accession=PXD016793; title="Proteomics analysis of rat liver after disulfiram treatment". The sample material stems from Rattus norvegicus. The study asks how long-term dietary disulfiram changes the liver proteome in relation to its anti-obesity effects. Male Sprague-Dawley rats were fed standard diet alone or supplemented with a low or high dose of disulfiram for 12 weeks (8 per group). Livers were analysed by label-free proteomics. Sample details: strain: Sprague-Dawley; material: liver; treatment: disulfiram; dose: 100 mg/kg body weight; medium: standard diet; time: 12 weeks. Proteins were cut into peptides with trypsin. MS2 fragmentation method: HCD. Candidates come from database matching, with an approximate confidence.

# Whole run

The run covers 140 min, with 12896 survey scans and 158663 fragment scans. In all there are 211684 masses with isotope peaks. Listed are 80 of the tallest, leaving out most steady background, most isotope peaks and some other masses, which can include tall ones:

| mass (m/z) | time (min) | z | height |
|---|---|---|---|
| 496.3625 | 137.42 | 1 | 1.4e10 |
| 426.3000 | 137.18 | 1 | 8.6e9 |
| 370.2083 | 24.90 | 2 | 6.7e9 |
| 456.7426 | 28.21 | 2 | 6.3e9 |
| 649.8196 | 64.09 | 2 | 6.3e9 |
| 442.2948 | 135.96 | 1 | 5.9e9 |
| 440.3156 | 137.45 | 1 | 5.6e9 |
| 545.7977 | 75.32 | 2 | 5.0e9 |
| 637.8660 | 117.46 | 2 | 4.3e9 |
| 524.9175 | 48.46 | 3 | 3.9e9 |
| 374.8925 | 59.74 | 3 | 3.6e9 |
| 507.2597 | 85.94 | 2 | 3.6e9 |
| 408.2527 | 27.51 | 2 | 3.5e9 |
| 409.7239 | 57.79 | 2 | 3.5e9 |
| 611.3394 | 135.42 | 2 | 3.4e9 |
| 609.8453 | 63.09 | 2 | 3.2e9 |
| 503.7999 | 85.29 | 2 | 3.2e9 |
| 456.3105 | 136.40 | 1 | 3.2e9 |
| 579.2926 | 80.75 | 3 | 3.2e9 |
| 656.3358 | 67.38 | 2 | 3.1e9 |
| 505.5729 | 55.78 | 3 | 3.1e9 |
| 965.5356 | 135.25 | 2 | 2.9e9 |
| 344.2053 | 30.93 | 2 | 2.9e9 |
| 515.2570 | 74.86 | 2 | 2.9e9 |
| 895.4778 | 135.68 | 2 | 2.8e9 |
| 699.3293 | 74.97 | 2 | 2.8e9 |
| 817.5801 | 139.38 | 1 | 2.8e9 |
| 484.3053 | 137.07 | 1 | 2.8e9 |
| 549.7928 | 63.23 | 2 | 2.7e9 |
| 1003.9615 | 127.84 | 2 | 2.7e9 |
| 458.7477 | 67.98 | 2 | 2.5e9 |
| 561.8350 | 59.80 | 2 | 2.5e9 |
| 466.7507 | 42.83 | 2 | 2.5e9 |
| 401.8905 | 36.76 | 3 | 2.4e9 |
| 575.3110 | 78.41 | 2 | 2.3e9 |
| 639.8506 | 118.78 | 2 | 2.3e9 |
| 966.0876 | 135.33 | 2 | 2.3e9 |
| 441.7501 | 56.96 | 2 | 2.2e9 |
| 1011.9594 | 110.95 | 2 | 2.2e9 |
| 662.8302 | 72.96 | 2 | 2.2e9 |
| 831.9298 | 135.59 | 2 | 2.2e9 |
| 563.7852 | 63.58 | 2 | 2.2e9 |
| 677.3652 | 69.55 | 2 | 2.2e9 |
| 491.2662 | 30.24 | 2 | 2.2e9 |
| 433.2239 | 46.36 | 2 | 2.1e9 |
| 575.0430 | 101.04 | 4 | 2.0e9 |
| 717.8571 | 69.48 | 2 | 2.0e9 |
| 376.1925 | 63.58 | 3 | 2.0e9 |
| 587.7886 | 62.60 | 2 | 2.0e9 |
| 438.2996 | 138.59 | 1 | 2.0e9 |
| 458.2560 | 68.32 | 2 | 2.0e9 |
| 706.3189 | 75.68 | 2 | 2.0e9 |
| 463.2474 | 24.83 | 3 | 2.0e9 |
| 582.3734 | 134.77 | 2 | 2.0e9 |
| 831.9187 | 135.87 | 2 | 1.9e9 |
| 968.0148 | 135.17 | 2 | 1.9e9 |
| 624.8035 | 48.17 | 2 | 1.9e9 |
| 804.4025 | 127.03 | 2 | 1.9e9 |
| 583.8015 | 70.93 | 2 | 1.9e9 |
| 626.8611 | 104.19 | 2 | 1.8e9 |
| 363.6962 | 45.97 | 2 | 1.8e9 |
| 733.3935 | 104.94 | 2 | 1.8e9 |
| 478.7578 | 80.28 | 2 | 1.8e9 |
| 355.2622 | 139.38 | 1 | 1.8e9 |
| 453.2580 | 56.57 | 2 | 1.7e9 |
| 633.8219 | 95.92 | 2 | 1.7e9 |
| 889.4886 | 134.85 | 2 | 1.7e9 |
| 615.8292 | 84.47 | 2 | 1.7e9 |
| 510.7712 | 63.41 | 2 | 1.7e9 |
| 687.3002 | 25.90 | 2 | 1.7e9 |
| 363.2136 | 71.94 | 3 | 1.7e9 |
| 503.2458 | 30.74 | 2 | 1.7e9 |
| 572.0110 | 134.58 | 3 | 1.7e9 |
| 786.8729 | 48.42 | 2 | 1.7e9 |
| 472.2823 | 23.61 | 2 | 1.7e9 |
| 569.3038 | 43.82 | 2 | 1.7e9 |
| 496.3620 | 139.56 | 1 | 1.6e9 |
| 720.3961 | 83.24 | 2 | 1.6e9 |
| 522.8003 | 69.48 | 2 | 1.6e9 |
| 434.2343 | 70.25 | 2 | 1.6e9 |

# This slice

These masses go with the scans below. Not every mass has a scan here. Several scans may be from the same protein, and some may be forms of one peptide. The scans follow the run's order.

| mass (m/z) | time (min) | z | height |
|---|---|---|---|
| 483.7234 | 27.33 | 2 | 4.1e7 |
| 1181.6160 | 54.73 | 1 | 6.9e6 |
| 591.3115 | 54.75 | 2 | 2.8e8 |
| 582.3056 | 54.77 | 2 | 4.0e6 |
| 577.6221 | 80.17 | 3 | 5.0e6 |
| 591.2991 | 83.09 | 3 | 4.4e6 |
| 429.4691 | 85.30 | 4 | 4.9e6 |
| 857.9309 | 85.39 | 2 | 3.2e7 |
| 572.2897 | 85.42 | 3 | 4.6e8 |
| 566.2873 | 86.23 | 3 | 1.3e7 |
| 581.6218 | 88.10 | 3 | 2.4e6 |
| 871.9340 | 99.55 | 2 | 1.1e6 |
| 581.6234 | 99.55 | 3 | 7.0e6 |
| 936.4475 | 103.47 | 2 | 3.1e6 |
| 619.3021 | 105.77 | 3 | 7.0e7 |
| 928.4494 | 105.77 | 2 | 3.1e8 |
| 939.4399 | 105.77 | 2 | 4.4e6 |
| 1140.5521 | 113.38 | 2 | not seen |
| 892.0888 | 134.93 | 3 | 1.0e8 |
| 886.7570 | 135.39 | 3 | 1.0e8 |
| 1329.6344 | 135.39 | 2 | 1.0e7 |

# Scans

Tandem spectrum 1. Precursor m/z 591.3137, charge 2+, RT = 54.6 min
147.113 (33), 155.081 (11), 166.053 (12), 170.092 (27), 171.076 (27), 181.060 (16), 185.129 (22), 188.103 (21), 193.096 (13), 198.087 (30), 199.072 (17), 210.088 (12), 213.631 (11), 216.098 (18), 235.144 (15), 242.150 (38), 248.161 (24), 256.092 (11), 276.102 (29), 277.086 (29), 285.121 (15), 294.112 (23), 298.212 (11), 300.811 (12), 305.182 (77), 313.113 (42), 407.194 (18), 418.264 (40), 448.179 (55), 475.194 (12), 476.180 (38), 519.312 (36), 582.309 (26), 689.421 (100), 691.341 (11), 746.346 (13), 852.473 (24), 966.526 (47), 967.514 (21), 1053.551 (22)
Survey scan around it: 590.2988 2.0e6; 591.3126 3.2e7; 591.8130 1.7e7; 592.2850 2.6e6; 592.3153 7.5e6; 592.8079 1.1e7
Matched peaks: 147.113 (y1 +K) | 248.161 (y2 +T) | 305.182 (y3 +G) | 418.264 (y4 +I) | 519.312 (y5 +T) | 689.421 (y7 +VA) | 852.473 (y8 +Y) | 966.526 (y10 +GG) | 1053.551 (y11 +S) | 216.098 (b2 +QS) | 198.087 (b2-H2O) | 199.072 (b2-NH3) | 256.092 (b3-NH3) | 313.113 (b4-NH3) | 475.194 (b5-H2O) | 476.180 (b5-NH3) | 746.346 (b8-H2O) | 188.103 (a2) | 582.309 (precursor-H2O++)
Candidate: QSGGYVATIGTK
Probability: 99%
Protein: Regucalcin (Rgn, Q03336)

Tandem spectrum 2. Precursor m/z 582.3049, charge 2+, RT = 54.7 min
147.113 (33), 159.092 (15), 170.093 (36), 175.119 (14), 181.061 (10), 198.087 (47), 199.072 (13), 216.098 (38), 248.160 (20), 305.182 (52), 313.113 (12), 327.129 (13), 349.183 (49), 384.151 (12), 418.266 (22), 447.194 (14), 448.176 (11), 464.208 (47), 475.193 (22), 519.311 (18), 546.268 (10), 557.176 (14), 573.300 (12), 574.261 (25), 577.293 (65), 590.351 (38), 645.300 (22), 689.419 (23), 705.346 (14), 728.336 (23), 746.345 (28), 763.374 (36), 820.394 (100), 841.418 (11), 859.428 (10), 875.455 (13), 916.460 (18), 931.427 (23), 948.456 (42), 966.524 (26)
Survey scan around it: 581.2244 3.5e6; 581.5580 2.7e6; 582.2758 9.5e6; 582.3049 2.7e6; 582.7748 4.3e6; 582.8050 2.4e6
Relative to scan 1, this peptide measures about 18.02 Da lighter. Shared peaks include that scan's y1, y2, y3, y4, y5, y7 and y10.
Matched peaks: 147.113 (y1 +K) | 248.160 (y2 +T) | 305.182 (y3 +G) | 418.266 (y4 +I) | 519.311 (y5 +T) | 590.351 (y6 +A) | 689.419 (y7 +V) | 966.524 (y10 +GGY) | 198.087 (b2 +QS[Dehydrated]) | 475.193 (b5 +GGY) | 574.261 (b6 +V) | 645.300 (b7 +A) | 746.345 (b8 +T) | 859.428 (b9 +I) | 916.460 (b10 +G) | 181.061 (b2-NH3) | 728.336 (b8-H2O) | 841.418 (b9-H2O) | 170.093 (a2) | 546.268 (a6) | 573.300 (precursor-H2O++)
Candidate: QS[Dehydrated]GGYVATIGTK
Probability: 85%
Protein: Regucalcin (Rgn, Q03336)

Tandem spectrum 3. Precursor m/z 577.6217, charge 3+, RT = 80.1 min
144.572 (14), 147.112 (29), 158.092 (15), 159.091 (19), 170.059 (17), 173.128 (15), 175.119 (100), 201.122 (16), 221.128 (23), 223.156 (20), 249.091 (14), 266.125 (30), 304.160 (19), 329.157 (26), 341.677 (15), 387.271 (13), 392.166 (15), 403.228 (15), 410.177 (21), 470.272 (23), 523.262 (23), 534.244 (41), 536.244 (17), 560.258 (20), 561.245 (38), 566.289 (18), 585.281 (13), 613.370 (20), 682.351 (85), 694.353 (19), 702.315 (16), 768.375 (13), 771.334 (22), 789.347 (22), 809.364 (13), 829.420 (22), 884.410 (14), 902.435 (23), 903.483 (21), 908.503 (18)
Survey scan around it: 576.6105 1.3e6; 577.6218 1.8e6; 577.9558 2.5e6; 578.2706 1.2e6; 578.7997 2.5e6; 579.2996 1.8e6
Matched peaks: none made
Candidate: unassigned

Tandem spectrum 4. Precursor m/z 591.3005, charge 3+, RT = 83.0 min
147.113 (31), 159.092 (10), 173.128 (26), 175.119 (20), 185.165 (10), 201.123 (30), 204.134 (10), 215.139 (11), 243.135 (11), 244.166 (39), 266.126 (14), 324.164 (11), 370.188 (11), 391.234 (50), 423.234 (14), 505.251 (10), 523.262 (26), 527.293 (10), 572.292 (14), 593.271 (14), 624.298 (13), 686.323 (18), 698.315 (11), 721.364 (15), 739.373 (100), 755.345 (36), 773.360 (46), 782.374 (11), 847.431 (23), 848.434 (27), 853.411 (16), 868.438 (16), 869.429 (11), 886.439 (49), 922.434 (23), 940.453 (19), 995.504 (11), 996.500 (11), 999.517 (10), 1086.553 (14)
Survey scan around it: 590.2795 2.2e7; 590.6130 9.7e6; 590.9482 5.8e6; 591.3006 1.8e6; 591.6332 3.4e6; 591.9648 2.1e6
Matched peaks: 147.113 (y1 +K) | 527.293 (y4 +H[Carbamidomethyl]SV) | 739.373 (y6 +PD) | 370.188 (y6++) | 999.517 (y8 +LF) | 1086.553 (y9 +S) | 266.126 (b2 +HQ) | 523.262 (b5 +GSL) | 686.323 (b6 +Y) | 773.360 (b7 +S) | 886.439 (b8 +L) | 721.364 (y6-H2O) | 505.251 (b5-H2O) | 755.345 (b7-H2O) | 868.438 (b8-H2O) | 173.128 (SL-CO internal) | 201.123 (SL internal) | 593.271 (PDH[Carbamidomethyl]SV internal)
Candidate: HQGSLYSLFPDH[Carbamidomethyl]SVK
Probability: 60%
Not ruled out: HQGSLYSLFPDHSVK[Carbamidomethyl] - 10%
Protein: Regucalcin (Rgn, Q03336), if the peptide is right

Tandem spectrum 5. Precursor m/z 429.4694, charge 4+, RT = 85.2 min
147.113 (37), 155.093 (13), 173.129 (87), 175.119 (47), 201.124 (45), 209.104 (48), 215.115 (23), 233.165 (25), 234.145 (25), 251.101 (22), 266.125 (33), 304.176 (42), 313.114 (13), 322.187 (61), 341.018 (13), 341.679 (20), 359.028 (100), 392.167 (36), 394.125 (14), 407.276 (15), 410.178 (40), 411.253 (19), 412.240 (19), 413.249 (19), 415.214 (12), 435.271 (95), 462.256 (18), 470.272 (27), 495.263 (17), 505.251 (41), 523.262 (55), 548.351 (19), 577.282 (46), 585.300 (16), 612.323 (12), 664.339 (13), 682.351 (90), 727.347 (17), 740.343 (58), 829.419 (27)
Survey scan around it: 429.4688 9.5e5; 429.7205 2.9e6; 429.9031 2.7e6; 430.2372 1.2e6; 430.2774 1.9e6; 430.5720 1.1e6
Matched peaks: 147.113 (y1 +K) | 470.272 (y4 +HSV) | 585.300 (y5 +D) | 682.351 (y6 +P) | 341.679 (y6++) | 829.419 (y7 +F) | 415.214 (y7++) | 266.125 (b2 +HQ) | 410.178 (b4 +GS) | 523.262 (b5 +L) | 664.339 (y6-H2O) | 392.167 (b4-H2O) | 505.251 (b5-H2O)
Candidate: HQGSLYSLFPDHSVK
Probability: 99%
Protein: Regucalcin (Rgn, Q03336)
Looks chimeric with: HALIIYDDLSK/3 at m/z 429.90, with 209.104 (b2) | 234.145 (y2) | 322.187 (b3) | 435.271 (b4) | 462.256 (y4) | 577.282 (y5) | 740.343 (y6)

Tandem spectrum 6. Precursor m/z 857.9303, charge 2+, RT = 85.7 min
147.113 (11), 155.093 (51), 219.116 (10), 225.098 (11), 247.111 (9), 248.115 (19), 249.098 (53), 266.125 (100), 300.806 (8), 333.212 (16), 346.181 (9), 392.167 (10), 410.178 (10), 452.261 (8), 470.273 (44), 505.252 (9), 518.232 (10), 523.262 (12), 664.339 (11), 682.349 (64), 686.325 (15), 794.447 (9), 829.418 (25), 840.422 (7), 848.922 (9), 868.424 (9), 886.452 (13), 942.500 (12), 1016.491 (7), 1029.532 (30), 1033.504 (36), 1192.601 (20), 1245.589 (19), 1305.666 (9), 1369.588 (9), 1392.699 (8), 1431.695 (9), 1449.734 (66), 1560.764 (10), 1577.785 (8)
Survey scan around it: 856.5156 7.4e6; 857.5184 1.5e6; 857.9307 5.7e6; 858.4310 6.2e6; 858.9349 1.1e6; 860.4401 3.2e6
The same neutral mass as scan 5, at another charge and at about the same time. Recurring here: scan 5's b2, b4, b5, y1, y4, y6 and y7.
Matched peaks: 147.113 (y1 +K) | 333.212 (y3 +SV) | 470.273 (y4 +H) | 682.349 (y6 +PD) | 829.418 (y7 +F) | 942.500 (y8 +L) | 1029.532 (y9 +S) | 1192.601 (y10 +Y) | 1305.666 (y11 +L) | 1392.699 (y12 +S) | 1449.734 (y13 +G) | 1577.785 (y14 +Q) | 266.125 (b2 +HQ) | 410.178 (b4 +GS) | 523.262 (b5 +L) | 686.325 (b6 +Y) | 1033.504 (b9 +SLF) | 1245.589 (b11 +PD) | 452.261 (y4-H2O) | 664.339 (y6-H2O) | 1560.764 (y14-NH3) | 248.115 (b2-H2O) | 249.098 (b2-NH3) | 392.167 (b4-H2O) | 505.252 (b5-H2O) | 868.424 (b8-H2O) | 1016.491 (b9-NH3) | 848.922 (precursor-H2O++) | 225.098 (HS internal)
Candidate: HQGSLYSLFPDHSVK
Probability: 99%
Protein: Regucalcin (Rgn, Q03336)

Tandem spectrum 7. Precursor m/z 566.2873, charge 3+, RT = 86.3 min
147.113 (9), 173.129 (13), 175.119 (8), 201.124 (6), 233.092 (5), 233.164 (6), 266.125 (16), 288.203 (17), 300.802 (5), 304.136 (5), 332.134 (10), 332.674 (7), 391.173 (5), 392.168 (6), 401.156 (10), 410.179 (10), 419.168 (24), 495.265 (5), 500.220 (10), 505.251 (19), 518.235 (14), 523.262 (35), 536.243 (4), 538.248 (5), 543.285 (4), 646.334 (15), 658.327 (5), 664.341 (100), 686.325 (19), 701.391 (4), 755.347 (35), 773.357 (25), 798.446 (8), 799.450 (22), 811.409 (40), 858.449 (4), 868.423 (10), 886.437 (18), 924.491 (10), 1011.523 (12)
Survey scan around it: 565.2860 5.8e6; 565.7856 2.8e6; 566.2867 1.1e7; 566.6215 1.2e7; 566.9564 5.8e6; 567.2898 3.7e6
Against scan 6, this peptide measures about 18.01 Da lighter. Recurring here: scan 6's b2, b4, b5, b6 and y1. Shifted by that mass: scan 6's y6 to 664.341, y7 to 811.409, y8 to 924.491, y9 to 1011.523.
Matched peaks: 147.113 (y1 +K) | 664.341 (y6) | 332.674 (y6++) | 811.409 (y7 +F) | 924.491 (y8 +L) | 1011.523 (y9 +S) | 266.125 (b2 +HQ) | 410.179 (b4 +GS) | 523.262 (b5 +L) | 686.325 (b6 +Y) | 773.357 (b7 +S) | 886.437 (b8 +L) | 646.334 (y6-H2O) | 392.168 (b4-H2O) | 505.251 (b5-H2O) | 755.347 (b7-H2O) | 868.423 (b8-H2O) | 495.265 (a5) | 658.327 (a6) | 858.449 (a8) | 173.129 (SL-CO internal) | 201.124 (SL internal) | 332.134 (PD[Dehydrated]H internal) | 419.168 (PD[Dehydrated]HS internal) | 518.235 (PD[Dehydrated]HSV internal)
Candidate: HQGSLYSLFPD[Dehydrated]HSVK
Probability: 60%
Not ruled out: HQGSLYSLFPDHS[Dehydrated]VK - 20%
Protein: Regucalcin (Rgn, Q03336), if the peptide is right

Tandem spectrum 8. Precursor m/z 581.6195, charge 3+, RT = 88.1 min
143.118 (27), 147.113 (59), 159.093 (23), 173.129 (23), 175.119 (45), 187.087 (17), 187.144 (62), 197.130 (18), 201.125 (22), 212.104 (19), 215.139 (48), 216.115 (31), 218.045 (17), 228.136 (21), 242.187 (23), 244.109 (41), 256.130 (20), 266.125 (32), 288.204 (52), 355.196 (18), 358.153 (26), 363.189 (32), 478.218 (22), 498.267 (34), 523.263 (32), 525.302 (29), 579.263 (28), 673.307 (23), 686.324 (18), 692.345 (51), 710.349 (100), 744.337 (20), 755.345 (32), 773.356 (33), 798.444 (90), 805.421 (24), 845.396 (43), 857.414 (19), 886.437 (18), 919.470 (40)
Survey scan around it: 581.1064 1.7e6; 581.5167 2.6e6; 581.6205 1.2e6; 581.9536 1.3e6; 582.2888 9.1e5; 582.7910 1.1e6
Relative to scan 5, this peptide measures about 27.99 Da heavier. Shared peaks include that scan's b2, b5 and y1. Moved by the same mass: scan 5's y4 to 498.267, y6 to 710.349, y7 to 857.414.
Matched peaks: 147.113 (y1 +K) | 498.267 (y4 +HS[Formyl]V) | 710.349 (y6 +PD) | 857.414 (y7 +F) | 266.125 (b2 +HQ) | 523.263 (b5 +GSL) | 686.324 (b6 +Y) | 773.356 (b7 +S) | 886.437 (b8 +L) | 755.345 (b7-H2O)
Candidate: HQGSLYSLFPDHS[Formyl]VK
Probability: 85%
Protein: Regucalcin (Rgn, Q03336)

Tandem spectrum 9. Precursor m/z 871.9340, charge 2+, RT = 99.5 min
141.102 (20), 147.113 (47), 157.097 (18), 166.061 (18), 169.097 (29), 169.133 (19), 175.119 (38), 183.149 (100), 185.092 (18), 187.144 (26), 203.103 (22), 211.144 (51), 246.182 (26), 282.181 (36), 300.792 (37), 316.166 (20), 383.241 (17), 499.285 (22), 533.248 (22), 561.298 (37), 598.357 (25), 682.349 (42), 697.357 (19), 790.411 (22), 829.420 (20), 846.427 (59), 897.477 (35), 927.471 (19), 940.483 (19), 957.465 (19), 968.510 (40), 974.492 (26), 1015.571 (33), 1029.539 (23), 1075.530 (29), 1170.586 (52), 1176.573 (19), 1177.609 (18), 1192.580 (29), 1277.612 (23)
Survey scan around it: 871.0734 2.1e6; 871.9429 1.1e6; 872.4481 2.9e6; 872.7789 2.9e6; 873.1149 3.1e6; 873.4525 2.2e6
Against scan 5, this peptide measures about 28.00 Da heavier. Recurring here: that scan's y1, y6 and y7.
Matched peaks: 147.113 (y1 +K) | 246.182 (y2 +V) | 682.349 (y6) | 829.420 (y7 +F) | 1029.539 (y9 +SL) | 166.061 (b1 +[Formyl]-H) | 533.248 (b5-H2O)
Candidate: [Formyl]-HQGSLYSLFPDHSVK
Probability: 85%
Protein: Regucalcin (Rgn, Q03336)

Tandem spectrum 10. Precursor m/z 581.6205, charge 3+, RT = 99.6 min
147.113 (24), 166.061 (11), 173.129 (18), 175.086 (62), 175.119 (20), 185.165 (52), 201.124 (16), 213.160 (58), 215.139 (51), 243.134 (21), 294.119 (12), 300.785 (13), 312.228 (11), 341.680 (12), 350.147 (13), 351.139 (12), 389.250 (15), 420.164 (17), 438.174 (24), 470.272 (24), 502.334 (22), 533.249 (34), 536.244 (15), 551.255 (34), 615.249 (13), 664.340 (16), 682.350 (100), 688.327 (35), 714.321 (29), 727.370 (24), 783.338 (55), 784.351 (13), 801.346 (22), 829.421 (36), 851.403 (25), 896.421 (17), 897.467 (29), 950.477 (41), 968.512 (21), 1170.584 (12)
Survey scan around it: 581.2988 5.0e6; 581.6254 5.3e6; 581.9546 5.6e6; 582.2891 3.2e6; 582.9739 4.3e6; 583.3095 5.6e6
The same neutral mass as scan 9, in a different charge state and at about the same time. Shared peaks include that scan's b1, y1, y6 and y7.
Matched peaks: 147.113 (y1 +K) | 470.272 (y4 +HSV) | 682.350 (y6 +PD) | 341.680 (y6++) | 829.421 (y7 +F) | 166.061 (b1 +[Formyl]-H) | 294.119 (b2 +Q) | 351.139 (b3 +G) | 438.174 (b4 +S) | 551.255 (b5 +L) | 714.321 (b6 +Y) | 801.346 (b7 +S) | 664.340 (y6-H2O) | 420.164 (b4-H2O) | 533.249 (b5-H2O) | 783.338 (b7-H2O) | 896.421 (b8-H2O) | 173.129 (SL-CO internal) | 201.124 (SL internal) | 350.147 (PDH internal) | 536.244 (PDHSV internal)
Candidate: [Formyl]-HQGSLYSLFPDHSVK
Probability: 90%
Protein: Regucalcin (Rgn, Q03336)

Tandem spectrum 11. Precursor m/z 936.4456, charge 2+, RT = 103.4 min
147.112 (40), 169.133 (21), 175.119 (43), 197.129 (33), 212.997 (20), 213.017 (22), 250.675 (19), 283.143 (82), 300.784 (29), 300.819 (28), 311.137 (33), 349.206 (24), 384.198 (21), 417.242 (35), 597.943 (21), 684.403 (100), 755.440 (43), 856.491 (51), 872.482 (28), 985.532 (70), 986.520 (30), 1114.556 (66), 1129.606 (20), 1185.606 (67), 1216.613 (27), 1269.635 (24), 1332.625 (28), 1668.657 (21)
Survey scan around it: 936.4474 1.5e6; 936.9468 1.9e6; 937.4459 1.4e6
Matched peaks: 175.119 (y1 +R) | 417.242 (y3 +LE) | 684.403 (y6 +PAV) | 755.440 (y7 +A) | 856.491 (y8 +T) | 985.532 (y9 +E) | 1114.556 (y10 +E) | 1185.606 (y11 +A) | 1332.625 (y12 +M[Oxidation]) | 311.137 (b2 +YF) | 283.143 (a2)
Candidate: YFAGTM[Oxidation]AEETAPAVLER
Probability: 99%
Protein: Regucalcin (Rgn, Q03336)

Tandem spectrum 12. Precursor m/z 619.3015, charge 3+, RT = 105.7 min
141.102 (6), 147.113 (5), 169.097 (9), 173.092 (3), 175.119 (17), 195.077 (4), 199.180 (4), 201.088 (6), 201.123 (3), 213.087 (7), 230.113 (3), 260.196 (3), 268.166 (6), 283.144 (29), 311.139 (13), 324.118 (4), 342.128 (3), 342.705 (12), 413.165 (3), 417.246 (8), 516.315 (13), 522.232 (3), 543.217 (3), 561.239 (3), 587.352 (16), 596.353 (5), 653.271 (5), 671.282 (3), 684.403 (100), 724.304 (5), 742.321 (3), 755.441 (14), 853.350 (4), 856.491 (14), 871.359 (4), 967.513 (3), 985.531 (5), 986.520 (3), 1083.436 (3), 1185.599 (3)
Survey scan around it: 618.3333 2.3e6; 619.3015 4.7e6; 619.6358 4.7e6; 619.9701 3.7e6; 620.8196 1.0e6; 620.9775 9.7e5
Relative to scan 11, this peptide measures about 15.99 Da lighter. The peaks in common include that scan's b2, y1, y3, y6, y7, y8, y9 and y11.
Matched peaks: 175.119 (y1 +R) | 417.246 (y3 +LE) | 516.315 (y4 +V) | 587.352 (y5 +A) | 684.403 (y6 +P) | 342.705 (y6++) | 755.441 (y7 +A) | 856.491 (y8 +T) | 985.531 (y9 +E) | 1185.599 (y11 +AE) | 311.139 (b2 +YF) | 671.282 (b6) | 742.321 (b7 +A) | 871.359 (b8 +E) | 967.513 (y9-H2O) | 522.232 (b5-H2O) | 653.271 (b6-H2O) | 724.304 (b7-H2O) | 853.350 (b8-H2O) | 1083.436 (b10-H2O) | 283.144 (a2) | 141.102 (AP-CO internal) | 169.097 (AP internal) | 173.092 (TA internal) | 201.088 (AE internal) | 230.113 (AGT internal) | 268.166 (PAV internal)
Candidate: YFAGTMAEETAPAVLER
Probability: 99%
Protein: Regucalcin (Rgn, Q03336)

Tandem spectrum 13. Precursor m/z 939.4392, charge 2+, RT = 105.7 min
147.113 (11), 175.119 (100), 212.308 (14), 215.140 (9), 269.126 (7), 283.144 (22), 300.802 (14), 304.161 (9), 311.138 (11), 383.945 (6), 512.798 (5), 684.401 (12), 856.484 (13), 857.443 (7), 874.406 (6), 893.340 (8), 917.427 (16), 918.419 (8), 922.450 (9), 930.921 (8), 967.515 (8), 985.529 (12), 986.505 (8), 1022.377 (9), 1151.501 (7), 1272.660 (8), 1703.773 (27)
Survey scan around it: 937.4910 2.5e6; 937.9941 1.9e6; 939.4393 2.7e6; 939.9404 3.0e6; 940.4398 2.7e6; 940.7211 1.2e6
Matched peaks: 175.119 (y1 +R) | 304.161 (y2 +E) | 684.401 (y6) | 856.484 (y8 +TA) | 985.529 (y9 +E) | 311.138 (b2 +YF) | 893.340 (b8) | 1022.377 (b9 +E) | 1703.773 (b16) | 967.515 (y9-H2O) | 283.144 (a2) | 930.921 (precursor-NH3++)
Candidate: YFAGTMAEETAPAVLER + a sodium ion in place of a proton (+21.982 Da) (site open)
Probability: 40%
Protein: Regucalcin (Rgn, Q03336), if the peptide is right

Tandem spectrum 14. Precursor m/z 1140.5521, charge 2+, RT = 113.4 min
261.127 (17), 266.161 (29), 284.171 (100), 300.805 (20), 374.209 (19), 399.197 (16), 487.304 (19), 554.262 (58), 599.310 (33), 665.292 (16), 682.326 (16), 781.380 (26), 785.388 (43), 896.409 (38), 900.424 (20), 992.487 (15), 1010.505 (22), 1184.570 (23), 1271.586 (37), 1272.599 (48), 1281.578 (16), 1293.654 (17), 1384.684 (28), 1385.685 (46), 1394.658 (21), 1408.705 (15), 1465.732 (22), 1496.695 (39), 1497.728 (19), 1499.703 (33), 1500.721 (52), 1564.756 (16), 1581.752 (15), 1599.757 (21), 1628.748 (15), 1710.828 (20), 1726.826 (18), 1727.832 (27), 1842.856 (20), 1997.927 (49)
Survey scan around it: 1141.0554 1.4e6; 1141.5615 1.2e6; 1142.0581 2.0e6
Matched peaks: 284.171 (y2 +HK) | 399.197 (y3 +D) | 599.310 (y5 +SL) | 785.388 (y6 +W) | 900.424 (y7 +D) | 1184.570 (y10 +NGL) | 1271.586 (y11 +S) | 1384.684 (y12 +I) | 1499.703 (y13 +D) | 1726.826 (y15 +QV) | 554.262 (b4) | 682.326 (b5 +Q) | 781.380 (b6 +V) | 896.409 (b7 +D) | 266.161 (y2-H2O) | 1581.752 (y14-NH3) | 665.292 (b5-NH3) | 992.487 (b8-NH3) | 1272.599 (y11 isotope) | 1385.685 (y12 isotope) | 1727.832 (y15 isotope)
Candidate: KYFDQVDISNGLDWSLDHK
Probability: 99%
Protein: Regucalcin (Rgn, Q03336)

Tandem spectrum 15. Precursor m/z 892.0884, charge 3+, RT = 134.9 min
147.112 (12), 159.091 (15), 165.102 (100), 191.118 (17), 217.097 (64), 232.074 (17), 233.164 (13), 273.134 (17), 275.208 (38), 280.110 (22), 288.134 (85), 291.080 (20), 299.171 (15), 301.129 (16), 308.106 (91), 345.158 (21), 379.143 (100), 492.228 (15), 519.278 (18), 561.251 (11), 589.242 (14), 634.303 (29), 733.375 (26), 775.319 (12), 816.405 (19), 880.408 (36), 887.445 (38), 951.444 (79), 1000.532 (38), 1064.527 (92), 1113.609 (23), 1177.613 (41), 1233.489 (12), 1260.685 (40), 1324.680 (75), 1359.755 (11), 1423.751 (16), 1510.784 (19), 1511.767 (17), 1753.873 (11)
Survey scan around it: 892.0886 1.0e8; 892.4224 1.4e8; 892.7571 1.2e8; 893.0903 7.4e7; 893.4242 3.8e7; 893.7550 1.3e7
Matched peaks: 147.112 (y1 +K) | 275.208 (y2 +K) | 519.278 (y4 +ED) | 634.303 (y5 +D) | 733.375 (y6 +V) | 880.408 (y7 +M[Oxidation]) | 951.444 (y8 +A) | 1064.527 (y9 +L) | 1177.613 (y10 +I) | 1324.680 (y11 +F) | 1423.751 (y12 +V) | 1510.784 (y13 +S) | 1753.873 (y15 +DQ) | 308.106 (b2 +FC[Carbamidomethyl]) | 379.143 (b3 +A) | 492.228 (b4 +L) | 816.405 (y7-CH4SO) | 887.445 (y8-CH4SO) | 1000.532 (y9-CH4SO) | 1113.609 (y10-CH4SO) | 1260.685 (y11-CH4SO) | 1359.755 (y12-CH4SO) | 589.242 (b5-NH3) | 775.319 (b6-NH3) | 1233.489 (b10-H2O) | 280.110 (a2) | 232.074 (C[Carbamidomethyl]A internal) | 273.134 (NW-CO internal) | 299.171 (ALN internal) | 301.129 (NW internal) | 345.158 (C[Carbamidomethyl]AL internal) | 159.091 (immonium W)
Candidate: FC[Carbamidomethyl]ALNWEDQSVFILAM[Oxidation]VDEDKK
Probability: 99%
Protein: Regucalcin (Rgn, Q03336)

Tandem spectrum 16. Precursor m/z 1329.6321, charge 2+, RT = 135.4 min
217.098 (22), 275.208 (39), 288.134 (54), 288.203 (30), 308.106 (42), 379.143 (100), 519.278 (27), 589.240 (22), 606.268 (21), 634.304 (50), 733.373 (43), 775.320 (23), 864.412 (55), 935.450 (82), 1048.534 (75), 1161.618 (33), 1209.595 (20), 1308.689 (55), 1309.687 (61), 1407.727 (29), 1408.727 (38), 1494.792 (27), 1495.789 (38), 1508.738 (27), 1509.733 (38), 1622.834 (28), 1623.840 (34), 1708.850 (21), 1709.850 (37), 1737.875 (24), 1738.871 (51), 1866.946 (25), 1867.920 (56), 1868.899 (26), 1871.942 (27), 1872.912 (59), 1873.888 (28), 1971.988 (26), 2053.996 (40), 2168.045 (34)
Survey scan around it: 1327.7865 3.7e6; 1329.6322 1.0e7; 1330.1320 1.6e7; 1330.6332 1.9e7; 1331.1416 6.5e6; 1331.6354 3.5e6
Compared with scan 15, the neutral mass is about 15.99 Da lighter. The peaks in common include that scan's b2, b3, y2, y4, y5 and y6. Moved by the same mass: scan 15's y7 to 864.412, y8 to 935.450, y9 to 1048.534, y10 to 1161.618, y11 to 1308.689.
Matched peaks: 275.208 (y2 +KK) | 519.278 (y4 +ED) | 634.304 (y5 +D) | 733.373 (y6 +V) | 864.412 (y7 +M) | 935.450 (y8 +A) | 1048.534 (y9 +L) | 1161.618 (y10 +I) | 1308.689 (y11 +F) | 1494.792 (y13 +SV) | 1622.834 (y14 +Q) | 1737.875 (y15 +D) | 308.106 (b2 +FC[Carbamidomethyl]) | 379.143 (b3 +A) | 606.268 (b5 +LN) | 589.240 (b5-NH3) | 775.320 (b6-NH3) | 1309.687 (y11 isotope) | 1495.789 (y13 isotope) | 1623.840 (y14 isotope)
Candidate: FC[Carbamidomethyl]ALNWEDQSVFILAMVDEDKK
Probability: 99%
Protein: Regucalcin (Rgn, Q03336)

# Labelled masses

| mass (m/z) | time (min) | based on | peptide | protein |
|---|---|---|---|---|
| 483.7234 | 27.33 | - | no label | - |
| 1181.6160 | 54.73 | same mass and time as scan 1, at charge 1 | QSGGYVATIGTK | Rgn |
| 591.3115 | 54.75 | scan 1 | QSGGYVATIGTK | Rgn |
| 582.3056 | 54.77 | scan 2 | QS[Dehydrated]GGYVATIGTK | Rgn |
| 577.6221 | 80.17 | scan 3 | no label | - |
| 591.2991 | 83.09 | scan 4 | HQGSLYSLFPDH[Carbamidomethyl]SVK (uncertain) | Rgn, if the peptide is right |
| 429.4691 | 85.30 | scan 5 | HQGSLYSLFPDHSVK | Rgn |
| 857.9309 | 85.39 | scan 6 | HQGSLYSLFPDHSVK | Rgn |
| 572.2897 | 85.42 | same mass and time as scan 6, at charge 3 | HQGSLYSLFPDHSVK | Rgn |
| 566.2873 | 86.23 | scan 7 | HQGSLYSLFPD[Dehydrated]HSVK (uncertain) | Rgn, if the peptide is right |
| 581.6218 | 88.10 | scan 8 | HQGSLYSLFPDHS[Formyl]VK | Rgn |
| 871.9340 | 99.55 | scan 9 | [Formyl]-HQGSLYSLFPDHSVK | Rgn |
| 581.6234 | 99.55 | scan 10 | [Formyl]-HQGSLYSLFPDHSVK | Rgn |
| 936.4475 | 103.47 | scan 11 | YFAGTM[Oxidation]AEETAPAVLER | Rgn |
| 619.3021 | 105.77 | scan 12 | YFAGTMAEETAPAVLER | Rgn |
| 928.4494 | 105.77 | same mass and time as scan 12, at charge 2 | YFAGTMAEETAPAVLER | Rgn |
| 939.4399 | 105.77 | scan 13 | YFAGTMAEETAPAVLER plus a sodium ion in place of a proton (+21.982 Da), site not determined (only a guess) | Rgn, if the peptide is right |
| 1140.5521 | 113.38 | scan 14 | KYFDQVDISNGLDWSLDHK | Rgn |
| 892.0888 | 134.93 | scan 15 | FC[Carbamidomethyl]ALNWEDQSVFILAM[Oxidation]VDEDKK | Rgn |
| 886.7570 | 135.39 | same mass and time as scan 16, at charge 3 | FC[Carbamidomethyl]ALNWEDQSVFILAMVDEDKK | Rgn |
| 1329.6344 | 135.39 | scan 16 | FC[Carbamidomethyl]ALNWEDQSVFILAMVDEDKK | Rgn |

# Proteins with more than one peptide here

- Scans 1, 2, 5, 6, 8, 9, 10, 11, 12, 14, 15 and 16: 5 peptides of Regucalcin (Rgn, Q03336). These scans cover residues 65-98 and 113-163 of its 299 residues. Scans 4, 7 and 13 may belong here too.